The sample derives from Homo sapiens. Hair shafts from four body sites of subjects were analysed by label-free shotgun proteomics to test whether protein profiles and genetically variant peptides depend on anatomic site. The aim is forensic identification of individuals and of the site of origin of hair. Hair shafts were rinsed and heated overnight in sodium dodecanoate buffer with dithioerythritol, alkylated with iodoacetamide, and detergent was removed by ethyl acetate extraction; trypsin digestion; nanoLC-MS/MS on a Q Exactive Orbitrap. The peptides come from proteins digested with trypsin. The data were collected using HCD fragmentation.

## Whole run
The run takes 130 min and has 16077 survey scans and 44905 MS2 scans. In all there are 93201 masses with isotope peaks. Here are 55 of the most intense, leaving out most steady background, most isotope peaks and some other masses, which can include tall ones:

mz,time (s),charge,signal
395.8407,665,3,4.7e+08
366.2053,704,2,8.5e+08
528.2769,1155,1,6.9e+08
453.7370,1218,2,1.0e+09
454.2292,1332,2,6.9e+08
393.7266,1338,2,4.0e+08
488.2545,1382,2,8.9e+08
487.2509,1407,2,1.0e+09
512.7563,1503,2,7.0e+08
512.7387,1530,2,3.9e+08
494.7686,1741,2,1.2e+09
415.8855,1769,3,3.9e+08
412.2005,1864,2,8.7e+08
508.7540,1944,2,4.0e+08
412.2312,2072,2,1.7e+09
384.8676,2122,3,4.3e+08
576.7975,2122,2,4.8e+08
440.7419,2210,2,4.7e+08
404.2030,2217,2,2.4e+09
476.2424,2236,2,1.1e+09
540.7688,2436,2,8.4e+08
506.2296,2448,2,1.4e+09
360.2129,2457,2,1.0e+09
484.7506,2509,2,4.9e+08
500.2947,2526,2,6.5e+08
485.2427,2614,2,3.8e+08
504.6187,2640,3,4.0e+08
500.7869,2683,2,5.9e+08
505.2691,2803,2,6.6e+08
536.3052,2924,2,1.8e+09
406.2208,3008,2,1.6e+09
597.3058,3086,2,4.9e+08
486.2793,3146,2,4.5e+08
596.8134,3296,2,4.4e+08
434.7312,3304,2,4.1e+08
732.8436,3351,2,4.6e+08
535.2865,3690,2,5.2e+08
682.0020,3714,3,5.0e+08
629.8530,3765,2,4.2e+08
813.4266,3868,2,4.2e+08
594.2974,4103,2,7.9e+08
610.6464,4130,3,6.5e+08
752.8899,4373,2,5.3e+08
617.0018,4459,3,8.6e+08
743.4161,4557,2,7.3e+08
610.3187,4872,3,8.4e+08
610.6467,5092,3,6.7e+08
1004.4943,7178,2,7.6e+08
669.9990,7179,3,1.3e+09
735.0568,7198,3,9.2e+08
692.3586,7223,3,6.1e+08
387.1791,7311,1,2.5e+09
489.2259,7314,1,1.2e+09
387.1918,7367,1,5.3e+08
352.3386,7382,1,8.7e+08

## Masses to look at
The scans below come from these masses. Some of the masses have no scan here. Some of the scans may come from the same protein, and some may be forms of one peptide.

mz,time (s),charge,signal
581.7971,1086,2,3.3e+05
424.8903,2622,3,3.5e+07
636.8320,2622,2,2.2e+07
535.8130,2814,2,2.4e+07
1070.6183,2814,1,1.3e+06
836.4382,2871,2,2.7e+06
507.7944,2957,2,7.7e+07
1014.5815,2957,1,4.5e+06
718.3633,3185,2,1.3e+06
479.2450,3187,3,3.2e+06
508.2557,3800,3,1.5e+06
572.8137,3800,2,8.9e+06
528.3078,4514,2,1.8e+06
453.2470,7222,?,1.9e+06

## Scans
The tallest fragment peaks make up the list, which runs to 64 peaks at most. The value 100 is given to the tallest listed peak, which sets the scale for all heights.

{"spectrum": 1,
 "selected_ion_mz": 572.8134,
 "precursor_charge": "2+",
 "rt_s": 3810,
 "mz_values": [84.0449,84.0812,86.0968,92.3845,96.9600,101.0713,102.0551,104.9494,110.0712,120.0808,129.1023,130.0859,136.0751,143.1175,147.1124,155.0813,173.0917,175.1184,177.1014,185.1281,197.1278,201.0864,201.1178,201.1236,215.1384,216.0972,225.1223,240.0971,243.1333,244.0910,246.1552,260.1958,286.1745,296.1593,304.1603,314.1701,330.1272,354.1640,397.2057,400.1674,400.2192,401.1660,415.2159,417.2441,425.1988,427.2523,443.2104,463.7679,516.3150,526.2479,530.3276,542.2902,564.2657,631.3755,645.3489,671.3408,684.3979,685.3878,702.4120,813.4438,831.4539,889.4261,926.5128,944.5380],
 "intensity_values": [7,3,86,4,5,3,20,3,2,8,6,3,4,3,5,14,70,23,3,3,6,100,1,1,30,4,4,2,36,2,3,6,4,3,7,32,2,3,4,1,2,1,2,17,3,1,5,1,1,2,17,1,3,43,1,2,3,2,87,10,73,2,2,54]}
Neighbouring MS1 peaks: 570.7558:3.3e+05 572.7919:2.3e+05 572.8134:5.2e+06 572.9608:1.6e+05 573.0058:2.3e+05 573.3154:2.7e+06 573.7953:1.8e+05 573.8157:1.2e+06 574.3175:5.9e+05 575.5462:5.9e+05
Matches:
1) AELEATLLER - 99%
Matched peaks: 175.1184 is y1 | 304.1603 is y2 | 417.2441 is y3 | 530.3276 is y4 | 631.3755 is y5 | 702.4120 is y6 | 831.4539 is y7 | 944.5380 is y8 | 201.0864 is b2 | 314.1701 is b3 | 443.2104 is b4 | 400.2192 is y3-NH3 | 684.3979 is y6-H2O | 685.3878 is y6-NH3 | 813.4438 is y7-H2O | 463.7679 is y8-H2O^2 | 296.1593 is b3-H2O | 425.1988 is b4-H2O | 173.0917 is a2 | 286.1745 is a3 | 415.2159 is a4 | 197.1278 is internal-TL-H2O | 215.1384 is internal-TL | 225.1223 is internal-EL-H2O | 243.1333 is internal-EL | 84.0449 is imm E-H2O | 86.0968 is imm L/I | 102.0551 is imm E

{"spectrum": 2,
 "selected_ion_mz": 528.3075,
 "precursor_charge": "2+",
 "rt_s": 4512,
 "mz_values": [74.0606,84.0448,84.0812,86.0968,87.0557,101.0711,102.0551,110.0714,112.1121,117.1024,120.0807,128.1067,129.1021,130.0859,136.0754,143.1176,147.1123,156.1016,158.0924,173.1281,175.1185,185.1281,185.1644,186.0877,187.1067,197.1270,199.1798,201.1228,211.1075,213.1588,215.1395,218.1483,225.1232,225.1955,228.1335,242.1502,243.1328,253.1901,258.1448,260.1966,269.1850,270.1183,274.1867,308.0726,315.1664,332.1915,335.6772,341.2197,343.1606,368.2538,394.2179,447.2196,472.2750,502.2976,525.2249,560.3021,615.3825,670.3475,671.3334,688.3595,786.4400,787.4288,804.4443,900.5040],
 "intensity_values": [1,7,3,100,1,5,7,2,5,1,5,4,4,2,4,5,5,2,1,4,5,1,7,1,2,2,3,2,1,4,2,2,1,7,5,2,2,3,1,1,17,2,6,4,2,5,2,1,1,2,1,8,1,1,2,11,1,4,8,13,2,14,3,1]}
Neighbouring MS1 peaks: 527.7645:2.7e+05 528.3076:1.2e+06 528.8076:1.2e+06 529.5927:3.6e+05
Matches:
1) (ac)-LIVQIDNAK - 85%
2) another sequence or form - 15%
Matched peaks: 147.1123 is y1 | 218.1483 is y2 | 332.1915 is y3 | 447.2196 is y4 | 560.3021 is y5 | 688.3595 is y6 | 787.4288 is y7 | 394.2179 is y7^2 | 900.5040 is y8 | 156.1016 is b1 | 269.1850 is b2 | 368.2538 is b3 | 129.1021 is y1-H2O | 130.0859 is y1-NH3 | 201.1228 is y2-NH3 | 315.1664 is y3-NH3 | 670.3475 is y6-H2O | 671.3334 is y6-NH3 | 335.6772 is y6-H2O^2 | 128.1067 is a1 | 158.0924 is internal-NA-CO | 185.1644 is internal-IV-CO | 186.0877 is internal-NA | 213.1588 is internal-IV | 228.1335 is internal-VQ | 242.1502 is internal-QI | 341.2197 is internal-IVQ | 343.1606 is internal-IDN | 84.0448 is imm Q-NH3 | 84.0812 is imm K-NH3 | 86.0968 is imm L/I | 87.0557 is imm N | 101.0711 is imm Q

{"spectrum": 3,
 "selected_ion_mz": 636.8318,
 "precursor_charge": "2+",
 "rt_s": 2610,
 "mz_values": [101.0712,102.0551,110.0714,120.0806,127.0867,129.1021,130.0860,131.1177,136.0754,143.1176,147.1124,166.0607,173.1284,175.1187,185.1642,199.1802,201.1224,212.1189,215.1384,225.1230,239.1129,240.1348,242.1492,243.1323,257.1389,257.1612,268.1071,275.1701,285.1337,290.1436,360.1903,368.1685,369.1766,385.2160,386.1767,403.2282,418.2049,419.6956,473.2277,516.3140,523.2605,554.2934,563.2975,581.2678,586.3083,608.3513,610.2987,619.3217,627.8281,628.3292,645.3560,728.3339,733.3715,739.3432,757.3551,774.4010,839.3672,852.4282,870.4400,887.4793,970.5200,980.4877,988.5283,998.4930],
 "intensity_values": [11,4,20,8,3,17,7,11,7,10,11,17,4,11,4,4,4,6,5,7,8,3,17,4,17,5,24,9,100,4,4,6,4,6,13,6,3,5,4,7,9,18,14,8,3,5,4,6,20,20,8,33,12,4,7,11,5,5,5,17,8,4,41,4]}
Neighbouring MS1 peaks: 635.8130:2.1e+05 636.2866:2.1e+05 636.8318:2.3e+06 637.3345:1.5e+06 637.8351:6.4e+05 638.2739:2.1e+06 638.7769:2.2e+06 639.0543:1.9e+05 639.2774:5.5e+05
Matches:
1) FHTIEELQQK - 99%
Matched peaks: 147.1124 is y1 | 275.1701 is y2 | 403.2282 is y3 | 516.3140 is y4 | 645.3560 is y5 | 774.4010 is y6 | 887.4793 is y7 | 988.5283 is y8 | 563.2975 is y9^2 | 285.1337 is b2 | 386.1767 is b3 | 757.3551 is b6 | 870.4400 is b7 | 998.4930 is b8 | 129.1021 is y1-H2O | 130.0860 is y1-NH3 | 257.1612 is y2-H2O | 385.2160 is y3-H2O | 970.5200 is y8-H2O | 554.2934 is y9-H2O^2 | 368.1685 is b3-H2O | 610.2987 is b5-H2O | 739.3432 is b6-H2O | 852.4282 is b7-H2O | 980.4877 is b8-H2O | 257.1389 is a2 | 627.8281 is precursor-H2O^2 | 215.1384 is internal-TI | 225.1230 is internal-IE-H2O | 239.1129 is internal-HT | 242.1492 is internal-LQ | 243.1323 is internal-IE | 101.0712 is imm Q | 102.0551 is imm E | 110.0714 is imm H | 120.0806 is imm F | 628.3292 is precursor-H2O^2 13C

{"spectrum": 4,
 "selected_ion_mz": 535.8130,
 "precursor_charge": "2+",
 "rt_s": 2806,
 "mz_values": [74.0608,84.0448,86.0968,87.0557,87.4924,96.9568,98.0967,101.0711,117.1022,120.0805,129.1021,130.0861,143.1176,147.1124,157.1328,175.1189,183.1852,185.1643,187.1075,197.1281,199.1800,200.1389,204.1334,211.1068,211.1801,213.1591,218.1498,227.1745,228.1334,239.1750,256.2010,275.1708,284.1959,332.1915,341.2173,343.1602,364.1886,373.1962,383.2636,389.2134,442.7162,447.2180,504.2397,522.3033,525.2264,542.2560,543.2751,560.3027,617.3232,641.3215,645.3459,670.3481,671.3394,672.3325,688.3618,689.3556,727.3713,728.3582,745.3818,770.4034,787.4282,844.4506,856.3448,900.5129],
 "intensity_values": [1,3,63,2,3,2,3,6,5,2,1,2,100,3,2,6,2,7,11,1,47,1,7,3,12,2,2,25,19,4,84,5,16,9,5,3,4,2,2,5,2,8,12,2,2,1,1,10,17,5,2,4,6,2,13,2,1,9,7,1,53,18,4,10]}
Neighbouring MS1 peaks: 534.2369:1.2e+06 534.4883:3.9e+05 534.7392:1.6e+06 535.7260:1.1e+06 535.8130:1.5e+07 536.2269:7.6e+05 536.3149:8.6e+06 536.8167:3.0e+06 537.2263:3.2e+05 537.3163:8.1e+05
Against scan 2, this peptide measures about 15.01 Da heavier. Shared peaks include scan 2's y1, y2, y3, y4, y5, y6, y7 and y8. Moved by the same mass: that scan's b2 to 284.1959, b3 to 383.2636.
Matches:
1) (cam)-LIVQIDNAK - 85%
2) another sequence or form - 15%
Matched peaks: 147.1124 is y1 | 218.1498 is y2 | 332.1915 is y3 | 447.2180 is y4 | 560.3027 is y5 | 688.3618 is y6 | 787.4282 is y7 | 900.5129 is y8 | 284.1959 is b2 | 383.2636 is b3 | 129.1021 is y1-H2O | 130.0861 is y1-NH3 | 200.1389 is y2-H2O | 543.2751 is y5-NH3 | 670.3481 is y6-H2O | 671.3394 is y6-NH3 | 770.4034 is y7-NH3 | 143.1176 is a1 | 256.2010 is a2 | 185.1643 is internal-IV-CO | 213.1591 is internal-IV | 228.1334 is internal-VQ | 341.2173 is internal-IVQ | 343.1602 is internal-IDN | 84.0448 is imm Q-NH3 | 86.0968 is imm L/I | 87.0557 is imm N | 101.0711 is imm Q

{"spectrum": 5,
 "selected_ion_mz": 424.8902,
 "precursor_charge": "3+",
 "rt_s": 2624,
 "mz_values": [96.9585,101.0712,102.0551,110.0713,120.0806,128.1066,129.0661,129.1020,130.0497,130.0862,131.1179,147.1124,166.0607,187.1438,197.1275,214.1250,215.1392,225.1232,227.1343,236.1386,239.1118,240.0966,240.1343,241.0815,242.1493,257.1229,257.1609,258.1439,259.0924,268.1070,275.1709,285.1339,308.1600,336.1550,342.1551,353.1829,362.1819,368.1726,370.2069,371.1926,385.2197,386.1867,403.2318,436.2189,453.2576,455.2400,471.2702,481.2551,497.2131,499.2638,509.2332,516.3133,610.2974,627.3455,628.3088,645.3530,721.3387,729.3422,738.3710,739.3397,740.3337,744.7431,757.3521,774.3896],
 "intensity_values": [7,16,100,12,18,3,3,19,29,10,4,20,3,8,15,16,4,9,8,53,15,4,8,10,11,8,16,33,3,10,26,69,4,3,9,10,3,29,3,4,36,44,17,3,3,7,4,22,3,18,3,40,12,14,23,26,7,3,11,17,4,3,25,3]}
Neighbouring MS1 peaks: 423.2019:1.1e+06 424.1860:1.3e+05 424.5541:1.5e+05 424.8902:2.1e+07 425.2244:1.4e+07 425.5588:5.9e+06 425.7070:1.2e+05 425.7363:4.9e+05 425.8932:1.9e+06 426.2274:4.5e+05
The same neutral mass as scan 3, in a different charge state and at about the same time. Recurring here: scan 3's b3, b6, y1, y2, y3, y4, y5 and y6.
Matches:
1) FHTIEELQQK - 99%
Matched peaks: 147.1124 is y1 | 275.1709 is y2 | 403.2318 is y3 | 516.3133 is y4 | 645.3530 is y5 | 774.3896 is y6 | 285.1339 is b2 | 386.1867 is b3 | 499.2638 is b4 | 628.3088 is b5 | 757.3521 is b6 | 129.1020 is y1-H2O | 130.0862 is y1-NH3 | 257.1609 is y2-H2O | 258.1439 is y2-NH3 | 385.2197 is y3-H2O | 627.3455 is y5-H2O | 368.1726 is b3-H2O | 481.2551 is b4-H2O | 610.2974 is b5-H2O | 739.3397 is b6-H2O | 471.2702 is a4 | 187.1438 is internal-TI-CO | 197.1275 is internal-TI-H2O | 215.1392 is internal-TI | 239.1118 is internal-HT | 241.0815 is internal-EE-H2O | 242.1493 is internal-LQ | 257.1229 is internal-QQ | 259.0924 is internal-EE | 353.1829 is internal-ELQ-H2O | 370.2069 is internal-LQQ | 371.1926 is internal-ELQ | 101.0712 is imm Q | 102.0551 is imm E | 110.0713 is imm H | 120.0806 is imm F

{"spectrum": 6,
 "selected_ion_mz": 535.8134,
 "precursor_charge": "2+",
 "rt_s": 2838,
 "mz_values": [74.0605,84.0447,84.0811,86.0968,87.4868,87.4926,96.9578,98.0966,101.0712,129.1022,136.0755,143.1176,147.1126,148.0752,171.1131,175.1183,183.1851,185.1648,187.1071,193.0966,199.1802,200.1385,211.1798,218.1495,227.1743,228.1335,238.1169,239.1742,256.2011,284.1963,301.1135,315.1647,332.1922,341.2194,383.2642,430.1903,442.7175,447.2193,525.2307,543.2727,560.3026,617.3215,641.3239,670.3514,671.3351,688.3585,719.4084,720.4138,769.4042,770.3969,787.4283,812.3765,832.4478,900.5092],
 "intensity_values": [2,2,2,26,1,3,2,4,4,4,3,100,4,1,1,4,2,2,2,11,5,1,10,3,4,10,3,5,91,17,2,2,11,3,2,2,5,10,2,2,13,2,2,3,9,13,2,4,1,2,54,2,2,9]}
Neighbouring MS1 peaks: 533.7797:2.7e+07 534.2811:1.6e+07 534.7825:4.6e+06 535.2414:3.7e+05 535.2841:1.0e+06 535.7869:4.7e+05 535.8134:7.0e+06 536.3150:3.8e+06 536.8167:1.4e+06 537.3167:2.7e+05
Same precursor as scan 4. Shared peaks include scan 4's y1, y2, y3, y4, y5, y6, y7 and y8.
Matches:
1) (cam)-LIVQIDNAK - 85%
2) another sequence or form - 15%
Matched peaks: 147.1126 is y1 | 218.1495 is y2 | 332.1922 is y3 | 447.2193 is y4 | 560.3026 is y5 | 688.3585 is y6 | 787.4283 is y7 | 900.5092 is y8 | 171.1131 is b1 | 284.1963 is b2 | 383.2642 is b3 | 129.1022 is y1-H2O | 200.1385 is y2-H2O | 315.1647 is y3-NH3 | 430.1903 is y4-NH3 | 543.2727 is y5-NH3 | 670.3514 is y6-H2O | 671.3351 is y6-NH3 | 770.3969 is y7-NH3 | 143.1176 is a1 | 256.2011 is a2 | 228.1335 is internal-VQ | 301.1135 is internal-DNA | 341.2194 is internal-IVQ | 84.0447 is imm Q-NH3 | 84.0811 is imm K-NH3 | 86.0968 is imm L/I | 101.0712 is imm Q

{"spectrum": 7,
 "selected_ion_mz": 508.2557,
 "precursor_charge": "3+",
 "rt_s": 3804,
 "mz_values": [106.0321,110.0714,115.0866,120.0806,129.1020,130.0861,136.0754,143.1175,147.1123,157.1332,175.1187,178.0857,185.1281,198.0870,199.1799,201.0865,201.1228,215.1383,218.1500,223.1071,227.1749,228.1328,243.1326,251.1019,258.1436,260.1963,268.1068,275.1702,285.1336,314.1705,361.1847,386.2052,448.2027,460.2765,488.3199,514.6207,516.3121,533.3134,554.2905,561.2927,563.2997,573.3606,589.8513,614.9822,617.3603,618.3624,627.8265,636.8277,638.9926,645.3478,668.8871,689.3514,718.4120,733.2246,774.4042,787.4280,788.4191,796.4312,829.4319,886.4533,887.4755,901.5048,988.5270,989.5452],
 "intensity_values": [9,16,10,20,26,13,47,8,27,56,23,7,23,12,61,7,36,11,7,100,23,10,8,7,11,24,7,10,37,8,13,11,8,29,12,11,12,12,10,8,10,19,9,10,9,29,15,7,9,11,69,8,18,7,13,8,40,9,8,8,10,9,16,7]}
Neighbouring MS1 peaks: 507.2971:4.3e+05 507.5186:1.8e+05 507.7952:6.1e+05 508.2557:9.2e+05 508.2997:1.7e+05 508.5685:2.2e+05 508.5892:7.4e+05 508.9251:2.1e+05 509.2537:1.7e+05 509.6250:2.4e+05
Relative to scan 3, this peptide measures about 250.10 Da heavier. Recurring here: that scan's y1, y2, y4, y5, y6, y7, y8 and y9^2.
Matches:
1) SYFHTIEELQQK - 99%
Matched peaks: 147.1123 is y1 | 275.1702 is y2 | 516.3121 is y4 | 645.3478 is y5 | 774.4042 is y6 | 887.4755 is y7 | 988.5270 is y8 | 563.2997 is y9^2 | 636.8277 is y10^2 | 251.1019 is b2 | 129.1020 is y1-H2O | 130.0861 is y1-NH3 | 258.1436 is y2-NH3 | 386.2052 is y3-NH3 | 314.1705 is y5-H2O^2 | 554.2905 is y9-H2O^2 | 627.8265 is y10-H2O^2 | 223.1071 is a2 | 110.0714 is imm H | 120.0806 is imm F | 136.0754 is imm Y

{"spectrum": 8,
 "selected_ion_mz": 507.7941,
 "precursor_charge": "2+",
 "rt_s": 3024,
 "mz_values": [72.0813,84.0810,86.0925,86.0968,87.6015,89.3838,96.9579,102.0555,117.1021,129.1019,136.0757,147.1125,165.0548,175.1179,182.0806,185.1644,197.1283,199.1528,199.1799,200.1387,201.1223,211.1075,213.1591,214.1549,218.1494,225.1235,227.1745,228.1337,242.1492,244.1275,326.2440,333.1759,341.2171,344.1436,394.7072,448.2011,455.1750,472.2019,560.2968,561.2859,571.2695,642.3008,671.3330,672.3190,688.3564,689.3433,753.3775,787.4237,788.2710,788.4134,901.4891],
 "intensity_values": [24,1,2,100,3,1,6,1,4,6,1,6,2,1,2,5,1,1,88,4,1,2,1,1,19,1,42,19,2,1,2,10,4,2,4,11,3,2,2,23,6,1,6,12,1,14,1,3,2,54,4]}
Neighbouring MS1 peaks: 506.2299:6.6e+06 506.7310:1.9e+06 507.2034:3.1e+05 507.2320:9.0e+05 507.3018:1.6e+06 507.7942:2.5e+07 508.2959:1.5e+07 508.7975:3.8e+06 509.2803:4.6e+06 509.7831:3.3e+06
Matches:
1) LIVQIDN(deam)AK - 99%
Matched peaks: 147.1125 is y1 | 218.1494 is y2 | 333.1759 is y3 | 448.2011 is y4 | 561.2859 is y5 | 689.3433 is y6 | 788.4134 is y7 | 394.7072 is y7^2 | 901.4891 is y8 | 227.1745 is b2 | 326.2440 is b3 | 129.1019 is y1-H2O | 200.1387 is y2-H2O | 201.1223 is y2-NH3 | 671.3330 is y6-H2O | 672.3190 is y6-NH3 | 199.1799 is a2 | 185.1644 is internal-IV-CO | 213.1591 is internal-IV | 214.1549 is internal-QI-CO | 228.1337 is internal-VQ | 242.1492 is internal-QI | 341.2171 is internal-IVQ | 344.1436 is internal-IDN(deam) | 472.2019 is internal-QIDN(deam) | 72.0813 is imm V | 84.0810 is imm K-NH3 | 86.0968 is imm L/I

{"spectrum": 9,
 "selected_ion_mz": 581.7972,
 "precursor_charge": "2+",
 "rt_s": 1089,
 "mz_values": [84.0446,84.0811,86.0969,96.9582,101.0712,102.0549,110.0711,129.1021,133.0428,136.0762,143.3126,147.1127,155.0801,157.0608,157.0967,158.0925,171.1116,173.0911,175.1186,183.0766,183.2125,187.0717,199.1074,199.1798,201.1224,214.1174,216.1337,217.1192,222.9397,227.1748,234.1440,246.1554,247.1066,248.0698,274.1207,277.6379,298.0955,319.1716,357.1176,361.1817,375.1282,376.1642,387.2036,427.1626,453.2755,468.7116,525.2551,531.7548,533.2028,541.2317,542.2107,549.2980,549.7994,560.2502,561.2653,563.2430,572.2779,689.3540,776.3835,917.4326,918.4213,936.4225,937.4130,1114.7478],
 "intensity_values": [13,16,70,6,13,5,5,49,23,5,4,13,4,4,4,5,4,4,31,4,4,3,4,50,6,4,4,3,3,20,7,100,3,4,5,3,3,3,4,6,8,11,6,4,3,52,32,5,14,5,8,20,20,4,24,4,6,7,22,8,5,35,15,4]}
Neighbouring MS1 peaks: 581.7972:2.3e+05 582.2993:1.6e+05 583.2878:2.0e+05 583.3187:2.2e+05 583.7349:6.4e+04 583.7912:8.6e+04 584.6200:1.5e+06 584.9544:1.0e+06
Matches:
1) ILC(cam)SKAEN(deam)AR - 99%
Matched peaks: 175.1186 is y1 | 246.1554 is y2 | 361.1817 is y3 | 561.2653 is y5 | 689.3540 is y6 | 776.3835 is y7 | 936.4225 is y8 | 468.7116 is y8^2 | 525.2551 is y9^2 | 227.1748 is b2 | 387.2036 is b3 | 917.4326 is b8 | 158.0925 is y1-NH3 | 199.1798 is a2 | 187.0717 is internal-N(deam)A | 216.1337 is internal-SK | 248.0698 is internal-C(cam)S | 274.1207 is internal-LC(cam) | 376.1642 is internal-C(cam)SK | 84.0446 is imm E-H2O | 84.0811 is imm K-NH3 | 86.0969 is imm L/I | 102.0549 is imm E | 133.0428 is imm C(cam)

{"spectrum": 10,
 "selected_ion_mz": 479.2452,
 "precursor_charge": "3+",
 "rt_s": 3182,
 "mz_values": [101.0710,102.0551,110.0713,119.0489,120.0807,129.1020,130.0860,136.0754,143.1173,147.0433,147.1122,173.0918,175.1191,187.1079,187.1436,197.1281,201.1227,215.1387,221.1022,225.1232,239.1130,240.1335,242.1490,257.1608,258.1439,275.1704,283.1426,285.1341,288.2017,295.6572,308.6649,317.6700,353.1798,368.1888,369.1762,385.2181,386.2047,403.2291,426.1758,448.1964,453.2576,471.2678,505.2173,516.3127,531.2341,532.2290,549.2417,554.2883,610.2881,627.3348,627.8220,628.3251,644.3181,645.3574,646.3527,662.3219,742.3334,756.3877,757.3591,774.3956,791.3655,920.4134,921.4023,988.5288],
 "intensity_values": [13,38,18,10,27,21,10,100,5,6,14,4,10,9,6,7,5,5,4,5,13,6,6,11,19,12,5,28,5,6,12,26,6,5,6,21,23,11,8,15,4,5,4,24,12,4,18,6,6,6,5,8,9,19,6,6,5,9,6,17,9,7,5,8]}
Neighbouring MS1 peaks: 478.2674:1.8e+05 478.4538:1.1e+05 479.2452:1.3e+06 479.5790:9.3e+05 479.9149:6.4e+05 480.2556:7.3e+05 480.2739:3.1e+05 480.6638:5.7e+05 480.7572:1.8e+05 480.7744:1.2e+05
Compared with scan 7, the neutral mass is about 87.03 Da lighter. Shared peaks include scan 7's y1, y2, y4, y5, y6 and y8.
Matches:
1) YFHTIEELQQK - 99%
Matched peaks: 147.1122 is y1 | 275.1704 is y2 | 403.2291 is y3 | 516.3127 is y4 | 645.3574 is y5 | 774.3956 is y6 | 988.5288 is y8 | 448.1964 is b3 | 549.2417 is b4 | 662.3219 is b5 | 791.3655 is b6 | 920.4134 is b7 | 129.1020 is y1-H2O | 130.0860 is y1-NH3 | 257.1608 is y2-H2O | 258.1439 is y2-NH3 | 385.2181 is y3-H2O | 386.2047 is y3-NH3 | 628.3251 is y5-NH3 | 756.3877 is y6-H2O | 554.2883 is y9-H2O^2 | 627.8220 is y10-H2O^2 | 531.2341 is b4-H2O | 644.3181 is b5-H2O | 283.1426 is a2 | 187.1436 is internal-TI-CO | 197.1281 is internal-TI-H2O | 215.1387 is internal-TI | 221.1022 is internal-HT-H2O | 239.1130 is internal-HT | 242.1490 is internal-LQ | 285.1341 is internal-FH | 101.0710 is imm Q | 102.0551 is imm E | 110.0713 is imm H | 120.0807 is imm F | 136.0754 is imm Y

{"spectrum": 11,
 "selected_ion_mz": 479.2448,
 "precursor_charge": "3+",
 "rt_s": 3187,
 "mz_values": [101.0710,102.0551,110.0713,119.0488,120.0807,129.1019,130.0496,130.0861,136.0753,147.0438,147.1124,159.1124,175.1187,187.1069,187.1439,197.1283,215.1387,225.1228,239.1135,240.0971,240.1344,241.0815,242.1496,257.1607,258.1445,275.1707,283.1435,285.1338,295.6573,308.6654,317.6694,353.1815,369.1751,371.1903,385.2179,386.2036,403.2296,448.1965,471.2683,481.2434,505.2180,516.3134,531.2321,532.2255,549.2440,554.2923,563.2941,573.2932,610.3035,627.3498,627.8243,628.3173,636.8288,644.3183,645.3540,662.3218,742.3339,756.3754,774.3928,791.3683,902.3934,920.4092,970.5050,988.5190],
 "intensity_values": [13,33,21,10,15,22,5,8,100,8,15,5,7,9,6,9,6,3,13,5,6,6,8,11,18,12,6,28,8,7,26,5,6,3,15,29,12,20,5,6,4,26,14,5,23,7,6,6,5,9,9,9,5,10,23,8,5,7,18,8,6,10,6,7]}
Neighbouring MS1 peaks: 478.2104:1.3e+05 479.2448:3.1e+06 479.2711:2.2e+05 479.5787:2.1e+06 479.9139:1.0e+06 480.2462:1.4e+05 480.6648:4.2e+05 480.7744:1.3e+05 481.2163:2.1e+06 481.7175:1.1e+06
Same precursor as scan 10 and at about the same time. The peaks in common include that scan's b7, y1, y2, y3, y4, y5, y6 and y8.
Matches:
1) YFHTIEELQQK - 99%
Matched peaks: 147.1124 is y1 | 275.1707 is y2 | 403.2296 is y3 | 516.3134 is y4 | 645.3540 is y5 | 774.3928 is y6 | 988.5190 is y8 | 563.2941 is y9^2 | 636.8288 is y10^2 | 448.1965 is b3 | 549.2440 is b4 | 662.3218 is b5 | 791.3683 is b6 | 920.4092 is b7 | 129.1019 is y1-H2O | 130.0861 is y1-NH3 | 257.1607 is y2-H2O | 258.1445 is y2-NH3 | 385.2179 is y3-H2O | 386.2036 is y3-NH3 | 627.3498 is y5-H2O | 756.3754 is y6-H2O | 970.5050 is y8-H2O | 554.2923 is y9-H2O^2 | 627.8243 is y10-H2O^2 | 628.3173 is y10-NH3^2 | 531.2321 is b4-H2O | 644.3183 is b5-H2O | 902.3934 is b7-H2O | 283.1435 is a2 | 187.1439 is internal-TI-CO | 197.1283 is internal-TI-H2O | 215.1387 is internal-TI | 239.1135 is internal-HT | 242.1496 is internal-LQ | 285.1338 is internal-FH | 353.1815 is internal-ELQ-H2O | 371.1903 is internal-ELQ | 101.0710 is imm Q | 102.0551 is imm E | 110.0713 is imm H | 120.0807 is imm F | 136.0753 is imm Y

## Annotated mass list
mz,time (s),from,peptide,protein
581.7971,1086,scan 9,ILC(cam)SKAEN(deam)AR,KRT38 (or a close relative)
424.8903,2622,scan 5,FHTIEELQQK,KRT38 (or a close relative)
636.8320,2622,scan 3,FHTIEELQQK,KRT38 (or a close relative)
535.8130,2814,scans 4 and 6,(cam)-LIVQIDNAK,KRT38 (or a close relative)
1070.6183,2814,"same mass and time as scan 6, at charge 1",(cam)-LIVQIDNAK,KRT38 (or a close relative)
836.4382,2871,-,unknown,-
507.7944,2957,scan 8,LIVQIDN(deam)AK,KRT38 (or a close relative)
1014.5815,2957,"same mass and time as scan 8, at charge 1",LIVQIDN(deam)AK,KRT38 (or a close relative)
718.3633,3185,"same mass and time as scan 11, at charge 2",YFHTIEELQQK,KRT38 (or a close relative)
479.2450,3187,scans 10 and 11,YFHTIEELQQK,KRT38 (or a close relative)
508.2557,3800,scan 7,SYFHTIEELQQK,KRT38 (or a close relative)
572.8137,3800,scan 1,AELEATLLER,KRT38 (or a close relative)
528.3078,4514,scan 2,(ac)-LIVQIDNAK,KRT38 (or a close relative)
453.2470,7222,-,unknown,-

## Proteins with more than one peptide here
- Scans 1, 2, 3, 4, 5, 6, 7, 8, 9, 10 and 11: 6 peptides of Keratin, type I cuticular Ha8 (KRT38, O76015). These scans cover residues 130-139 and 153-183 of its 456 residues. 2 of the peptides could also come from a close relative.